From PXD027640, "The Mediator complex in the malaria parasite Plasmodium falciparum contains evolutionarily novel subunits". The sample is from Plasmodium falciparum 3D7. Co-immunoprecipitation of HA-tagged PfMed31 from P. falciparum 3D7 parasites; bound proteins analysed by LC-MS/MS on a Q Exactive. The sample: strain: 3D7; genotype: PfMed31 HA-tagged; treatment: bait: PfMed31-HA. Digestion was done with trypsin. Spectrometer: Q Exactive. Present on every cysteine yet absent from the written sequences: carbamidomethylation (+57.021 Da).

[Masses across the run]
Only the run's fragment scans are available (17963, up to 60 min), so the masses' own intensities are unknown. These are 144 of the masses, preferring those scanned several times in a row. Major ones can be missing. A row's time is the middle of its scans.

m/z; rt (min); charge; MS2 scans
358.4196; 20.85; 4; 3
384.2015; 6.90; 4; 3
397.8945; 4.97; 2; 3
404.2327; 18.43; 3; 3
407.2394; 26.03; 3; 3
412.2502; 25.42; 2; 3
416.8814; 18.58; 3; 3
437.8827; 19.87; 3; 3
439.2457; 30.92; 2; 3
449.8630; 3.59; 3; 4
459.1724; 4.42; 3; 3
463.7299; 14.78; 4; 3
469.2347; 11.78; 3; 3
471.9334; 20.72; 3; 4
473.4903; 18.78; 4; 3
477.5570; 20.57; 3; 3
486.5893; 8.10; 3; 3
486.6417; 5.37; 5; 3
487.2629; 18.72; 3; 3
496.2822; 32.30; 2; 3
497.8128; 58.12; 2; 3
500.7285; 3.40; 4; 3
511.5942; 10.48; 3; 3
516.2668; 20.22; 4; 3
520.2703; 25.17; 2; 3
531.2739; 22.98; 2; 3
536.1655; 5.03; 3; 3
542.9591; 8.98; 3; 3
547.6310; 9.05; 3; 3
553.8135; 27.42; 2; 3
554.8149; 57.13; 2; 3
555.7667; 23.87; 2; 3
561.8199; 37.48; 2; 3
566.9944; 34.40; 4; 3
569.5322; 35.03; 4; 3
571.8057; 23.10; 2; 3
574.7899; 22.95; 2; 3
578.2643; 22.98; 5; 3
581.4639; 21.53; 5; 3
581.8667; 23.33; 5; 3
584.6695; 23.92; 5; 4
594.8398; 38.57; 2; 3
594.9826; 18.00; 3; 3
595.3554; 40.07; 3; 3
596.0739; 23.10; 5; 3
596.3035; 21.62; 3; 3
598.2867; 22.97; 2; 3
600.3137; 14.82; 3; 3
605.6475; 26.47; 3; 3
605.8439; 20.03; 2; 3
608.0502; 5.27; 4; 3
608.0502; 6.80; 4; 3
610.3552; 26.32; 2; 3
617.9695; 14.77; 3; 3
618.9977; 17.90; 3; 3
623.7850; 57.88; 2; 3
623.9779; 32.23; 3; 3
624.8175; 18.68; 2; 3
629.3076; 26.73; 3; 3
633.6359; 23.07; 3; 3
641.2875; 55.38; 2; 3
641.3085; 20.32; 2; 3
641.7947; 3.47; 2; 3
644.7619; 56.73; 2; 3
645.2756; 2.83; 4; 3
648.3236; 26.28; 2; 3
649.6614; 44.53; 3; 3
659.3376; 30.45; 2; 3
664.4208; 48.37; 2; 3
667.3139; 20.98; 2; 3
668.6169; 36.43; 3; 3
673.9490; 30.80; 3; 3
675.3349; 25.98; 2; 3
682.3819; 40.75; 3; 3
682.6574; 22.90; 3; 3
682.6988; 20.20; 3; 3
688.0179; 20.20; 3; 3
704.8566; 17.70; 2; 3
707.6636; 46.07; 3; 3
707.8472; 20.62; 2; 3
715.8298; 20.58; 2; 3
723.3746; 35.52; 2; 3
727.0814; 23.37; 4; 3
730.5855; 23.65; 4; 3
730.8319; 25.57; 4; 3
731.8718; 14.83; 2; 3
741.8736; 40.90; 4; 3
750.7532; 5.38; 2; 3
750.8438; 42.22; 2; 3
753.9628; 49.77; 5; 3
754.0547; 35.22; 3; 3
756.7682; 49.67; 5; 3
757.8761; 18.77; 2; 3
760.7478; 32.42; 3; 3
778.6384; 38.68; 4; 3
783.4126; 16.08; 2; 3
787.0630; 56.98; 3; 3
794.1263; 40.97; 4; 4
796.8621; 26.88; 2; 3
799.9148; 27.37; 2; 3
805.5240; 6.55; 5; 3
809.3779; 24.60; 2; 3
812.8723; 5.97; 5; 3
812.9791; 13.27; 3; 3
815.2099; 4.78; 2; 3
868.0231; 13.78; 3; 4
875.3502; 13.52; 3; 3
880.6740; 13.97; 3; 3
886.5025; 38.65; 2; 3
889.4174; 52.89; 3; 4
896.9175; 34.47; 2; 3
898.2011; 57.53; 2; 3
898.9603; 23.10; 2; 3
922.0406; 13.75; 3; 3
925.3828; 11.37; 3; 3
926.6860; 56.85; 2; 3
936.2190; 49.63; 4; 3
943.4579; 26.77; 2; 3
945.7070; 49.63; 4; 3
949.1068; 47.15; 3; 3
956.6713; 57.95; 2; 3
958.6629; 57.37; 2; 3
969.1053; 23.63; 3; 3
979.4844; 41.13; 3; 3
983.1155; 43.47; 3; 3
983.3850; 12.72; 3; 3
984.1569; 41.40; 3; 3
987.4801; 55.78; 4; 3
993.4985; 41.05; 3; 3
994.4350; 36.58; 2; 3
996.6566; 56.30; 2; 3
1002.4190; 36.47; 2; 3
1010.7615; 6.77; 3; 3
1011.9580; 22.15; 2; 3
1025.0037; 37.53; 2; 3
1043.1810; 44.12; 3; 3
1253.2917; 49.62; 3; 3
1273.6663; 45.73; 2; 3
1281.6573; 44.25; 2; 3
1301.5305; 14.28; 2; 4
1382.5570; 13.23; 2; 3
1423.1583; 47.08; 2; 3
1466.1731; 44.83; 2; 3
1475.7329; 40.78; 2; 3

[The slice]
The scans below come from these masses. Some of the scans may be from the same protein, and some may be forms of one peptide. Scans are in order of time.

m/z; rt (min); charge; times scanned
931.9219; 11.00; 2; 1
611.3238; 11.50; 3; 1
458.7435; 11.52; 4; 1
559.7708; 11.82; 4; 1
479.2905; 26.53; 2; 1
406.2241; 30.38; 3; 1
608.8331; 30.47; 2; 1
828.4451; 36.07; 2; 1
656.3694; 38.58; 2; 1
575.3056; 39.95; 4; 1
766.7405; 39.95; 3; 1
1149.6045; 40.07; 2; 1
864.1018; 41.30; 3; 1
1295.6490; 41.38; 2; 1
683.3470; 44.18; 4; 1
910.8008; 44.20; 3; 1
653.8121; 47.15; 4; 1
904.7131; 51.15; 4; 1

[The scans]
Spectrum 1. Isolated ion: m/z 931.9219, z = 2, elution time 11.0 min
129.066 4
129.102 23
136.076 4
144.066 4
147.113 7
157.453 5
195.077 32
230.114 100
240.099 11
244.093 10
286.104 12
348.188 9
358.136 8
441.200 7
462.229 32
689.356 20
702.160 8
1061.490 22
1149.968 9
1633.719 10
Interpreted peaks: 147.11 y1 +K; 348.19 y3 +SN; 462.23 y4 +N; 689.36 y6 +NL; 1061.49 y9 +ENE; 1633.72 y14; 230.11 b2 +TQ; 129.10 y1-18; 441.20 b4-17; 244.09 NE internal; 358.14 NEN internal
Suggested sequence: TQIDTNEENENLNSNK 0.90
Protein: histone deacetylase (PF3D7_1008000, Q8IJW3)

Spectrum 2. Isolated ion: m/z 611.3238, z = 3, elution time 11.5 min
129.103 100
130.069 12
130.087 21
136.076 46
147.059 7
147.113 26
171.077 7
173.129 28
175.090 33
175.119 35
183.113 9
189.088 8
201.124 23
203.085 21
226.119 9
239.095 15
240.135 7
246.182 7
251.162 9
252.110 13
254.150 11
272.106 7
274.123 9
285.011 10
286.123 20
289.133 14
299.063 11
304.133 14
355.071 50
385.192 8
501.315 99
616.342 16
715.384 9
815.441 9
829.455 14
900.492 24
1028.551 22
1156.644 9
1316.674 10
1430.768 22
Interpreted peaks: 175.12 y1 +R; 501.32 y4 +PTK; 251.16 y4(2+); 616.34 y5 +D; 829.46 y7 +NV; 900.49 y8 +A; 1028.55 y9 +Q; 1156.64 y10 +K; 1316.67 y11 +C; 715.38 y12(2+) +I; 815.44 y14(2+) +TV; 203.09 b2 +MA; 304.13 b3 +T; 286.12 b3-18; 385.19 b4-18; 175.09 a2; 173.13 TV-28 internal; 183.11 TV-18 internal; 201.12 TV internal; 274.12 IC internal; 289.13 CK internal
Suggested sequence: MATVICKQANVDPTKR 0.99
Protein: 40S ribosomal protein S18, putative (PF3D7_1126200, Q8IIA2)

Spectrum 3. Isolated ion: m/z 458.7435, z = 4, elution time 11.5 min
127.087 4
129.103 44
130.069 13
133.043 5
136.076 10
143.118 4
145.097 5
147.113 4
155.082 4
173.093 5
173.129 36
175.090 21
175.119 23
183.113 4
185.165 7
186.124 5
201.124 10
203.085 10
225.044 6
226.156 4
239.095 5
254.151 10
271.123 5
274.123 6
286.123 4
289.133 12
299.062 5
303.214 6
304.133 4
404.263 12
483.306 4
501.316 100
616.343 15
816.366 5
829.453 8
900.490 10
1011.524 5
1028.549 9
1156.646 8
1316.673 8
The same neutral mass as scan 2, in a different charge state and at about the same time. Shared peaks include scan 2's y1, y4, y5, y7, y8, y9, y10 and y11.
Interpreted peaks: 175.12 y1 +R; 303.21 y2 +K; 404.26 y3 +T; 501.32 y4 +P; 616.34 y5 +D; 829.45 y7 +NV; 900.49 y8 +A; 1028.55 y9 +Q; 1156.65 y10 +K; 1316.67 y11 +C; 203.09 b2 +MA; 304.13 b3 +T; 483.31 y4-18; 1011.52 y9-17; 286.12 b3-18; 175.09 a2; 145.10 AT-28 internal; 155.08 AT-18 internal; 173.09 AT internal; 173.13 TV-28 internal; 183.11 TV-18 internal; 201.12 TV internal; 274.12 IC internal; 289.13 CK internal; 133.04 immonium C(cam)
Suggested sequence: MATVICKQANVDPTKR 0.99
Protein: 40S ribosomal protein S18, putative (PF3D7_1126200, Q8IIA2)

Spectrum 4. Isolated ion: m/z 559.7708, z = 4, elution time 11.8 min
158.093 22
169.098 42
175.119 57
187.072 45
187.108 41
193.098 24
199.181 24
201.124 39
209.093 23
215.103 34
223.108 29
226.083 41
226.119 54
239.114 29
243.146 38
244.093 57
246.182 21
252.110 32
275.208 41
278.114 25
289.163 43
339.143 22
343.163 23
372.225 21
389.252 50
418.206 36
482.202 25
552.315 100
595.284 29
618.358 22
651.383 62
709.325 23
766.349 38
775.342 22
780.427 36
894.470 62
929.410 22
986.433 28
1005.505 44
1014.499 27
Interpreted peaks: 275.21 y2 +KK; 389.25 y3 +N; 552.32 y4 +Y; 651.38 y5 +V; 780.43 y6 +E; 894.47 y7 +N; 215.10 b2 +VD; 343.16 b3 +Q; 372.23 y3-17; 1005.51 y8-17; 187.11 a2; 278.11 GYG internal; 482.20 DQTH internal
Suggested sequence: VDQTHLNGYGEQNEVYNKK 0.90
Protein: U3 small nucleolar RNA-associated protein 14, putative (PF3D7_0803100, Q8IAN1)

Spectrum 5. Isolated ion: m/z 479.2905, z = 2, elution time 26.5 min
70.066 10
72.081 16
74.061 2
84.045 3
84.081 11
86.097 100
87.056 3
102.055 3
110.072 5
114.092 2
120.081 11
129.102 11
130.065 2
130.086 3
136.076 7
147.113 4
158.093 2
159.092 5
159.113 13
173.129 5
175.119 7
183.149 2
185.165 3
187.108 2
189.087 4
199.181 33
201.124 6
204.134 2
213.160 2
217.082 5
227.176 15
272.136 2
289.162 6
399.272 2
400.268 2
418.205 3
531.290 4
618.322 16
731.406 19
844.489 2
Interpreted peaks: 175.12 y1 +R; 289.16 y2 +N; 418.21 y3 +E; 531.29 y4 +I; 618.32 y5 +S; 731.41 y6 +L; 844.49 y7 +L; 227.18 b2 +LL; 158.09 y1-17; 272.14 y2-17; 199.18 a2; 173.13 LS-28 internal; 201.12 LS internal; 84.05 immonium E-18; 86.10 immonium L/I; 87.06 immonium N; 102.06 immonium E
Suggested sequence: LLLSIENR 0.99
Protein: U3 small nucleolar RNA-associated protein 14, putative (PF3D7_0803100, Q8IAN1)

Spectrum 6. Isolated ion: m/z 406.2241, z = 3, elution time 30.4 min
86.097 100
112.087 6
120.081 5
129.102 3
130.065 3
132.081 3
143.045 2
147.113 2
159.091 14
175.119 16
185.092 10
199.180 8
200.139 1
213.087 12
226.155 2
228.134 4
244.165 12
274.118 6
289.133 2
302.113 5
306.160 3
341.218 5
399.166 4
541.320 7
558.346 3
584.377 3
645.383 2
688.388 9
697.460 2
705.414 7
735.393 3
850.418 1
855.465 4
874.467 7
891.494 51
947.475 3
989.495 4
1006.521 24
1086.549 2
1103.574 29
Interpreted peaks: 175.12 y1 +R; 558.35 y4 +LNR; 705.41 y5 +F; 891.49 y6 +W; 1006.52 y7 +D; 1103.57 y8 +P; 541.32 y4-17; 688.39 y5-17; 874.47 y6-17; 989.50 y7-17; 1086.55 y8-17; 185.09 PD-28 internal; 200.14 LN-28 internal; 213.09 PD internal; 228.13 LN internal; 274.12 DW-28 internal; 302.11 DW internal; 399.17 PDW internal; 86.10 immonium L/I; 112.09 immonium R-17; 120.08 immonium F; 159.09 immonium W
Suggested sequence: IPDWFLNRR 0.99
Protein: 40S ribosomal protein S18, putative (PF3D7_1126200, Q8IIA2)

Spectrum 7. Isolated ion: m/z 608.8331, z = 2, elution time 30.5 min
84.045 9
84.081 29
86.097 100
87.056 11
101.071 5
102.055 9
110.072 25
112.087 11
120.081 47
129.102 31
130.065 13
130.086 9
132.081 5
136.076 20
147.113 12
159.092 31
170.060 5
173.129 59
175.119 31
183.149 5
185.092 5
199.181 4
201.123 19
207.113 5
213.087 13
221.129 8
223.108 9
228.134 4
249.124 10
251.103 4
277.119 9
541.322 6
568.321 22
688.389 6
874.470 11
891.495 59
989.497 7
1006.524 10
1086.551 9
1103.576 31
The same neutral mass as scan 6, at another charge and at about the same time. Recurring here: that scan's y1, y6, y7 and y8.
Interpreted peaks: 175.12 y1 +R; 891.50 y6; 1006.52 y7 +D; 1103.58 y8 +P; 541.32 y4-17; 688.39 y5-17; 874.47 y6-17; 989.50 y7-17; 1086.55 y8-17; 183.15 a2; 185.09 PD-28 internal; 213.09 PD internal; 228.13 LN internal; 86.10 immonium L/I; 87.06 immonium N; 112.09 immonium R-17; 120.08 immonium F; 159.09 immonium W
Suggested sequence: IPDWFLNRR 0.99
Protein: 40S ribosomal protein S18, putative (PF3D7_1126200, Q8IIA2)

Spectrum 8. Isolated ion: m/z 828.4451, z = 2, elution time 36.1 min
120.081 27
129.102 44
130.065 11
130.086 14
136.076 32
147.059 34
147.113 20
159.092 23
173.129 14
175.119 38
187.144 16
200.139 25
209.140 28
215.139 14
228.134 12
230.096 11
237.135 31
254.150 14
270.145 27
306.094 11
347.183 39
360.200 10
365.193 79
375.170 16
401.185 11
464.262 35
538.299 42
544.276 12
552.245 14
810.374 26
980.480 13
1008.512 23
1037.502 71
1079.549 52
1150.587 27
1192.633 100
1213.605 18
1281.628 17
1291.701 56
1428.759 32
Interpreted peaks: 175.12 y1 +R; 538.30 y4 +SYL; 1008.51 y8; 1079.55 y9 +A; 1192.63 y10 +I; 1291.70 y11 +V; 1428.76 y12 +H; 228.13 b2 +NI; 365.19 b3 +H; 464.26 b4 +V; 347.18 b3-18; 200.14 a2; 209.14 HV-28 internal; 237.14 HV internal; 136.08 immonium Y
Suggested sequence: NIHVIANQLDSYLR 0.99
Protein: 40S ribosomal protein S18, putative (PF3D7_1126200, Q8IIA2)

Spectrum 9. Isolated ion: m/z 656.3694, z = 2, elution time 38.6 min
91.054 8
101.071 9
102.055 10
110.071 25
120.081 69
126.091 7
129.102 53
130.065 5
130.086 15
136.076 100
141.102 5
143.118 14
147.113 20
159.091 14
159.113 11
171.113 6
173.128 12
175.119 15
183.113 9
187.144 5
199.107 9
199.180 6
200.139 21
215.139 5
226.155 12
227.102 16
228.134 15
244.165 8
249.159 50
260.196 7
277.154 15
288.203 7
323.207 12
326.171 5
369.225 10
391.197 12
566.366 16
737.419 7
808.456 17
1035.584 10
Interpreted peaks: 147.11 y1 +K; 260.20 y2 +L; 737.42 y6; 808.46 y7 +A; 1035.58 y9 +NI; 277.15 b2 +YI; 391.20 b3 +N; 129.10 y1-18; 130.09 y1-17; 249.16 a2; 136.08 immonium Y
Suggested sequence: YINIAYNSLLK 0.99
Protein: Homocysteine S-methyltransferase, putative (PF3D7_1233700, Q8I585)

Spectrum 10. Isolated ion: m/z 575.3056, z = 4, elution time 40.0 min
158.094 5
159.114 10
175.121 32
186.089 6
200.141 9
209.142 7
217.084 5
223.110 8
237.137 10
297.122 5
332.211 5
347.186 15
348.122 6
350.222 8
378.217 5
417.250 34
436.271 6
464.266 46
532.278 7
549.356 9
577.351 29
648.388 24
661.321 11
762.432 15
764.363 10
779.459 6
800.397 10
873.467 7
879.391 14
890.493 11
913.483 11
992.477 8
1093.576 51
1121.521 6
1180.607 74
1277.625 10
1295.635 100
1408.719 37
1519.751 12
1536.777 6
Against scan 8, the neutral mass is about 642.32 Da heavier. Recurring here: scan 8's b4 and y1. Moved by the same mass: that scan's y4 to 1180.61 (y9 here).
Interpreted peaks: 175.12 y1 +R; 417.25 y3 +LE; 532.28 y4 +D; 661.32 y5 +E; 1093.58 y8 +YLR; 1180.61 y9 +S; 1295.64 y10 +D; 1408.72 y11 +L; 1536.78 y12 +Q; 464.27 b4; 577.35 b5 +I; 648.39 b6 +A; 762.43 b7 +N; 890.49 b8 +Q; 158.09 y1-17; 800.40 y6-17; 913.48 y7-17; 1277.63 y10-18; 1519.75 y12-17; 347.19 b3-18; 873.47 b8-17; 200.14 a2; 436.27 a4; 549.36 a5; 186.09 AN internal; 209.14 HV-28 internal; 237.14 HV internal; 350.22 IHV internal
Suggested sequence: NIHVIANQLDSYLREDLER 0.90
Protein: 40S ribosomal protein S18, putative (PF3D7_1126200, Q8IIA2)

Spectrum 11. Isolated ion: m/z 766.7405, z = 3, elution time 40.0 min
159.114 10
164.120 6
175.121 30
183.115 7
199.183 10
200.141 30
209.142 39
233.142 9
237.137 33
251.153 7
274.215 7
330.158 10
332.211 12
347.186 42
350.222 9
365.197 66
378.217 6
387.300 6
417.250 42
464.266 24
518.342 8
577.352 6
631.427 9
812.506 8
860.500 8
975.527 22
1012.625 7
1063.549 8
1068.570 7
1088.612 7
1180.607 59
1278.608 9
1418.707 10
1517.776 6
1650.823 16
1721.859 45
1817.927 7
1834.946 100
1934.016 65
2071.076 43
Same neutral mass as scan 10, at another charge and at about the same time. The peaks in common include that scan's b4, b5, y1, y3 and y9.
Interpreted peaks: 175.12 y1 +R; 417.25 y3 +LE; 1180.61 y9; 1650.82 y13; 1721.86 y14 +A; 1834.95 y15 +I; 1934.02 y16 +V; 2071.08 y17 +H; 365.20 b3 +NIH; 464.27 b4 +V; 577.35 b5 +I; 1278.61 y10-17; 1817.93 y15-17; 347.19 b3-18; 200.14 a2; 209.14 HV-28 internal; 237.14 HV internal; 251.15 IH internal; 350.22 IHV internal
Suggested sequence: NIHVIANQLDSYLREDLER 0.90
Protein: 40S ribosomal protein S18, putative (PF3D7_1126200, Q8IIA2)

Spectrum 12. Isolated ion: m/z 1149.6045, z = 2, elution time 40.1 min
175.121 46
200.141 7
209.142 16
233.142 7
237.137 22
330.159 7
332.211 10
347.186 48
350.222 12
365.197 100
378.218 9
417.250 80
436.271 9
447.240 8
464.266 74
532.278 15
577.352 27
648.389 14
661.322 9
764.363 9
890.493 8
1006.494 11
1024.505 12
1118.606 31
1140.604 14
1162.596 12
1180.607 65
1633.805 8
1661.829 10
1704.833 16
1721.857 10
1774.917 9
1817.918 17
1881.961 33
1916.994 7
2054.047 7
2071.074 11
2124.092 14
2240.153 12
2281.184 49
The same neutral mass as scan 10, at another charge and at about the same time. Recurring here: that scan's b5, b6, b8, y1, y3, y4, y5 and y9.
Interpreted peaks: 175.12 y1 +R; 417.25 y3 +LE; 532.28 y4 +D; 661.32 y5 +E; 1180.61 y9; 1721.86 y14; 2071.07 y17 +HVI; 365.20 b3 +NIH; 464.27 b4 +V; 577.35 b5 +I; 648.39 b6 +A; 890.49 b8 +NQ; 1118.61 b10 +LD; 1881.96 b16; 2124.09 b18 +LE; 1162.60 y9-18; 1633.81 y13-17; 1704.83 y14-17; 1817.92 y15-17; 1916.99 y16-17; 2054.05 y17-17; 347.19 b3-18; 447.24 b4-17; 200.14 a2; 436.27 a4; 1140.60 parent-18(2+); 209.14 HV-28 internal; 237.14 HV internal; 350.22 IHV internal
Suggested sequence: NIHVIANQLDSYLREDLER 0.90
Protein: 40S ribosomal protein S18, putative (PF3D7_1126200, Q8IIA2)

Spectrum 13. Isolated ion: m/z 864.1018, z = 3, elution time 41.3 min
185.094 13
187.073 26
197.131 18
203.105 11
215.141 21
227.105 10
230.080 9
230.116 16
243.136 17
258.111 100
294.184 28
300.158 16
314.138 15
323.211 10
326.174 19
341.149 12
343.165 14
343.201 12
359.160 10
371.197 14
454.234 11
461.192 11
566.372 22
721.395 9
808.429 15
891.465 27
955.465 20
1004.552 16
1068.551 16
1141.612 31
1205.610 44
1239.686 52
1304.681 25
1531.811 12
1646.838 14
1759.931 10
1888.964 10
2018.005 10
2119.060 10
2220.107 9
Interpreted peaks: 294.18 y2 +FK; 721.40 y6; 808.43 y7 +S; 955.47 y8 +M[Oxidation]; 1068.55 y9 +I; 1205.61 y10 +H; 1304.68 y11 +V; 1531.81 y13 +NI; 1646.84 y14 +D; 1759.93 y15 +I; 1888.96 y16 +E; 2018.01 y17 +E; 2119.06 y18 +T; 2220.11 y19 +T; 258.11 b3 +AGE; 371.20 b4 +L; 891.47 y8-64; 1004.55 y9-64; 1141.61 y10-64; 454.23 b5-18; 230.12 a3; 343.20 a4; 185.09 TT-18 internal; 187.07 GE internal; 197.13 LT-18 internal; 203.11 TT internal; 215.14 LT internal; 230.08 DN internal; 243.14 EL internal; 300.16 GEL internal; 343.17 IDN internal; 461.19 TTEE internal
Suggested sequence: AGELTTEEIDNIVHIM[Oxidation]STPTQFK 0.90
Protein: 40S ribosomal protein S18, putative (PF3D7_1126200, Q8IIA2)

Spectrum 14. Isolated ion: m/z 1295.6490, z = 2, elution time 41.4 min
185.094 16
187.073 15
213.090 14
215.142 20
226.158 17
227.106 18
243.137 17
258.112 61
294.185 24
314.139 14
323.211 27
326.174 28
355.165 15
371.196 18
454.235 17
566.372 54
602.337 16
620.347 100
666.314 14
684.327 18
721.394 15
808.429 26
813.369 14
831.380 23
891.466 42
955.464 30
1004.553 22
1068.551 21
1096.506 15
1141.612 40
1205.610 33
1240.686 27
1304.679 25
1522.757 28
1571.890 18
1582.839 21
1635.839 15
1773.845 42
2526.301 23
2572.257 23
The same neutral mass as scan 13, at another charge and at about the same time. Recurring here: that scan's b4, y2, y6, y7, y8, y9, y10 and y11.
Interpreted peaks: 294.19 y2 +FK; 620.35 y5 +PTQ; 721.39 y6 +T; 808.43 y7 +S; 955.46 y8 +M[Oxidation]; 1068.55 y9 +I; 1205.61 y10 +H; 1304.68 y11 +V; 258.11 b3 +AGE; 371.20 b4 +L; 831.38 b8; 1522.76 b14; 1635.84 b15 +I; 602.34 y5-18; 891.47 y8-64; 1004.55 y9-64; 1141.61 y10-64; 1240.69 y11-64; 1582.84 y14-64; 454.24 b5-18; 684.33 b7-18; 813.37 b8-18; 187.07 GE internal; 215.14 LT internal; 243.14 EL internal
Suggested sequence: AGELTTEEIDNIVHIM[Oxidation]STPTQFK 0.90
Protein: 40S ribosomal protein S18, putative (PF3D7_1126200, Q8IIA2)

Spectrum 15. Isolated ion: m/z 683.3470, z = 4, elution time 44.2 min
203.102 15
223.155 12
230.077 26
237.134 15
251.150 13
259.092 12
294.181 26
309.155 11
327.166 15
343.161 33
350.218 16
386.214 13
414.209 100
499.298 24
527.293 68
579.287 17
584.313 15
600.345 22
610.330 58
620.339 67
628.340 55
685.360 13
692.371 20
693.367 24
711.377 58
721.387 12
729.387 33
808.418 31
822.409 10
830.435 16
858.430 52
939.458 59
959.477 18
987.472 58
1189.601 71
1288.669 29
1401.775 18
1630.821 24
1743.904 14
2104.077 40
Relative to scan 13, this peptide measures about 140.08 Da heavier. The peaks in common include scan 13's y2, y6 and y7.
Interpreted peaks: 294.18 y2 +FK; 620.34 y5 +PTQ; 721.39 y6 +T; 808.42 y7 +S; 939.46 y8 +M; 1189.60 y10 +HI; 1288.67 y11 +V; 1630.82 y14 +DNI; 1743.90 y15 +I; 414.21 b4; 527.29 b5 +L; 628.34 b6 +T; 729.39 b7 +T; 858.43 b8 +E; 987.47 b9 +E; 692.37 y12-18(2+); 610.33 b6-18; 711.38 b7-18; 386.21 a4; 499.30 a5; 600.35 a6; 830.44 a8; 959.48 a9; 203.10 TT internal; 223.16 HI-28 internal; 230.08 DN internal; 237.13 VH internal; 251.15 HI internal; 259.09 EE internal; 309.16 PTQ-18 internal; 327.17 PTQ internal; 343.16 IDN internal; 350.22 IVH internal
Suggested sequence: RAGELTTEEIDNIVHIMSTPTQFK 0.99
Protein: 40S ribosomal protein S18, putative (PF3D7_1126200, Q8IIA2)

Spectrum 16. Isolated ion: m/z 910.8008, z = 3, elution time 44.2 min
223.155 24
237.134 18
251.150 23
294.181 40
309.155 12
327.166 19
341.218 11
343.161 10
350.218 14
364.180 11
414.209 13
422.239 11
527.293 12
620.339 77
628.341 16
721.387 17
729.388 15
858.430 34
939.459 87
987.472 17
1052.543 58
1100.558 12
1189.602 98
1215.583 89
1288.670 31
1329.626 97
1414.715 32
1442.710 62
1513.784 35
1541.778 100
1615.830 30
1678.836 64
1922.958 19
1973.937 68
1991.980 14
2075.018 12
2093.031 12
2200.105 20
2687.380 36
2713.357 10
The same neutral mass as scan 15, at another charge and at about the same time. Shared peaks include that scan's b8, b9, y2, y5, y6, y8, y10 and y11.
Interpreted peaks: 294.18 y2 +FK; 422.24 y3 +Q; 620.34 y5 +PT; 721.39 y6 +T; 939.46 y8 +MS; 1052.54 y9 +I; 1189.60 y10 +H; 1288.67 y11 +V; 414.21 b4; 527.29 b5 +L; 628.34 b6 +T; 729.39 b7 +T; 858.43 b8 +E; 987.47 b9 +E; 1100.56 b10 +I; 1215.58 b11 +D; 1329.63 b12 +N; 1442.71 b13 +I; 1541.78 b14 +V; 1678.84 b15 +H; 1922.96 b17 +IM; 1991.98 b18-18; 2093.03 b19-18; 1414.72 a13; 1513.78 a14; 223.16 HI-28 internal; 237.13 VH internal; 251.15 HI internal; 309.16 PTQ-18 internal; 327.17 PTQ internal; 343.16 IDN internal; 350.22 IVH internal
Suggested sequence: RAGELTTEEIDNIVHIMSTPTQFK 0.99
Protein: 40S ribosomal protein S18, putative (PF3D7_1126200, Q8IIA2)

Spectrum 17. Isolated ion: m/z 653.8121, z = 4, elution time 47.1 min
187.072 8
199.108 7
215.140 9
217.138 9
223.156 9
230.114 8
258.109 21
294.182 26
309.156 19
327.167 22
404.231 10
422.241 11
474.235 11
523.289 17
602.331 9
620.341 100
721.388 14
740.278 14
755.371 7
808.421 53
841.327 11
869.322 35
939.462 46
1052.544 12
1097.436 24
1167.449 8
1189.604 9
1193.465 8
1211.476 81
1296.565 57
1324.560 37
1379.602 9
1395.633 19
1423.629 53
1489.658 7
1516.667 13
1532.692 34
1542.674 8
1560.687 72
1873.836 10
Against scan 13, the neutral mass is about 21.94 Da heavier. Shared peaks include that scan's b3, y2, y6 and y7.
Interpreted peaks: 294.18 y2 +FK; 422.24 y3 +Q; 523.29 y4 +T; 620.34 y5 +P; 721.39 y6 +T; 808.42 y7 +S; 939.46 y8 +M; 1052.54 y9 +I; 1189.60 y10 +H; 258.11 b3 +AGE; 740.28 b7; 869.32 b8 +E; 1097.44 b10 +ID; 1211.48 b11 +N; 1324.56 b12 +I; 1423.63 b13 +V; 1560.69 b14 +H; 404.23 y3-18; 602.33 y5-18; 1193.47 b11-18; 1542.67 b14-18; 1873.84 b17-18; 230.11 a3; 1296.57 a12; 1395.63 a13; 1532.69 a14; 187.07 GE internal; 199.11 TP internal; 215.14 LT internal; 309.16 PTQ-18 internal; 327.17 PTQ internal; 474.24 PTQF internal
Suggested sequence: AGELTTEEIDNIVHIMSTPTQFK with a potassium ion in place of a proton (+37.956 Da); the site is not settled 0.90
Protein: 40S ribosomal protein S18, putative (PF3D7_1126200, Q8IIA2)

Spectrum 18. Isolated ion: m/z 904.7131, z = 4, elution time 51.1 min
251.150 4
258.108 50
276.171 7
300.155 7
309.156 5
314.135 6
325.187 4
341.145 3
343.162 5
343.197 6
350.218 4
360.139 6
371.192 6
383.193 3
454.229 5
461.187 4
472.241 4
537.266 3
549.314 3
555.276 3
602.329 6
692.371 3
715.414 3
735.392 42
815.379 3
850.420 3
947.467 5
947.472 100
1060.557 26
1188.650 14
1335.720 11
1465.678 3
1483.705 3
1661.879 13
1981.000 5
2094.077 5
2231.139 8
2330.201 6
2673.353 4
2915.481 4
Against scan 13, the neutral mass is about 1025.54 Da heavier. The peaks in common include that scan's b3 and b4. Shifted by that mass: that scan's y8 to 1981.00 (y16 here), y9 to 2094.08 (y17 here), y10 to 2231.14 (y18 here), y11 to 2330.20 (y19 here).
Interpreted peaks: 549.31 y4; 735.39 y5 +W; 850.42 y6 +D; 947.47 y7 +P; 1060.56 y8 +I; 1188.65 y9 +K; 1335.72 y10 +F; 1661.88 y13 +PTQ; 1981.00 y16 +MST; 2094.08 y17 +I; 2231.14 y18 +H; 2330.20 y19 +V; 258.11 b3 +AGE; 371.19 b4 +L; 472.24 b5 +T; 454.23 b5-18; 555.28 b6-18; 343.20 a4; 251.15 HI internal; 276.17 FK internal; 300.16 GEL internal; 343.16 IDN internal; 350.22 IVH internal; 360.14 TEE internal; 461.19 TTEE internal; 602.33 PTQFK internal; 715.41 PTQFKI internal
Suggested sequence: AGELTTEEIDNIVHIMSTPTQFKIPDWFLNR 0.99
Protein: 40S ribosomal protein S18, putative (PF3D7_1126200, Q8IIA2)

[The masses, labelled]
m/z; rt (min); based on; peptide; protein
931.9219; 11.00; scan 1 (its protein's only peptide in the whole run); TQIDTNEENENLNSNK; histone deacetylase (Q8IJW3) (rests on one peptide)
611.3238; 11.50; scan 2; MATVICKQANVDPTKR; 40S ribosomal protein S18, putative (Q8IIA2)
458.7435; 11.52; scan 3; MATVICKQANVDPTKR; 40S ribosomal protein S18, putative (Q8IIA2)
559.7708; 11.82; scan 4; VDQTHLNGYGEQNEVYNKK; U3 small nucleolar RNA-associated protein 14, putative (Q8IAN1)
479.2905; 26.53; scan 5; LLLSIENR; U3 small nucleolar RNA-associated protein 14, putative (Q8IAN1)
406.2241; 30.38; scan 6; IPDWFLNRR; 40S ribosomal protein S18, putative (Q8IIA2)
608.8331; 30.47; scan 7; IPDWFLNRR; 40S ribosomal protein S18, putative (Q8IIA2)
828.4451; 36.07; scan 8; NIHVIANQLDSYLR; 40S ribosomal protein S18, putative (Q8IIA2)
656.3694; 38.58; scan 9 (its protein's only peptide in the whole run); YINIAYNSLLK; Homocysteine S-methyltransferase, putative (Q8I585) (rests on one peptide)
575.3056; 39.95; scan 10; NIHVIANQLDSYLREDLER; 40S ribosomal protein S18, putative (Q8IIA2)
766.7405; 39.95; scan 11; NIHVIANQLDSYLREDLER; 40S ribosomal protein S18, putative (Q8IIA2)
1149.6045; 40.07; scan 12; NIHVIANQLDSYLREDLER; 40S ribosomal protein S18, putative (Q8IIA2)
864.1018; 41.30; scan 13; AGELTTEEIDNIVHIM[Oxidation]STPTQFK; 40S ribosomal protein S18, putative (Q8IIA2)
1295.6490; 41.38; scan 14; AGELTTEEIDNIVHIM[Oxidation]STPTQFK; 40S ribosomal protein S18, putative (Q8IIA2)
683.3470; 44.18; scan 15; RAGELTTEEIDNIVHIMSTPTQFK; 40S ribosomal protein S18, putative (Q8IIA2)
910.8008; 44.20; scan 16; RAGELTTEEIDNIVHIMSTPTQFK; 40S ribosomal protein S18, putative (Q8IIA2)
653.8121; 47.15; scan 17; AGELTTEEIDNIVHIMSTPTQFK + a potassium ion in place of a proton (+37.956 Da) (site open); 40S ribosomal protein S18, putative (Q8IIA2)
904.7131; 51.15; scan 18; AGELTTEEIDNIVHIMSTPTQFKIPDWFLNR; 40S ribosomal protein S18, putative (Q8IIA2)

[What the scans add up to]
- Scans 2, 3, 6, 7, 8, 10, 11, 12, 13, 14, 15, 16, 17 and 18: 7 peptides of 40S ribosomal protein S18, putative (PF3D7_1126200, Q8IIA2). These scans cover residues 42-89 and 97-115 of its 156 residues.
- Scans 4 and 5: 2 peptides of U3 small nucleolar RNA-associated protein 14, putative (PF3D7_0803100, Q8IAN1). These scans cover residues 436-454 and 514-521 of its 1245 residues.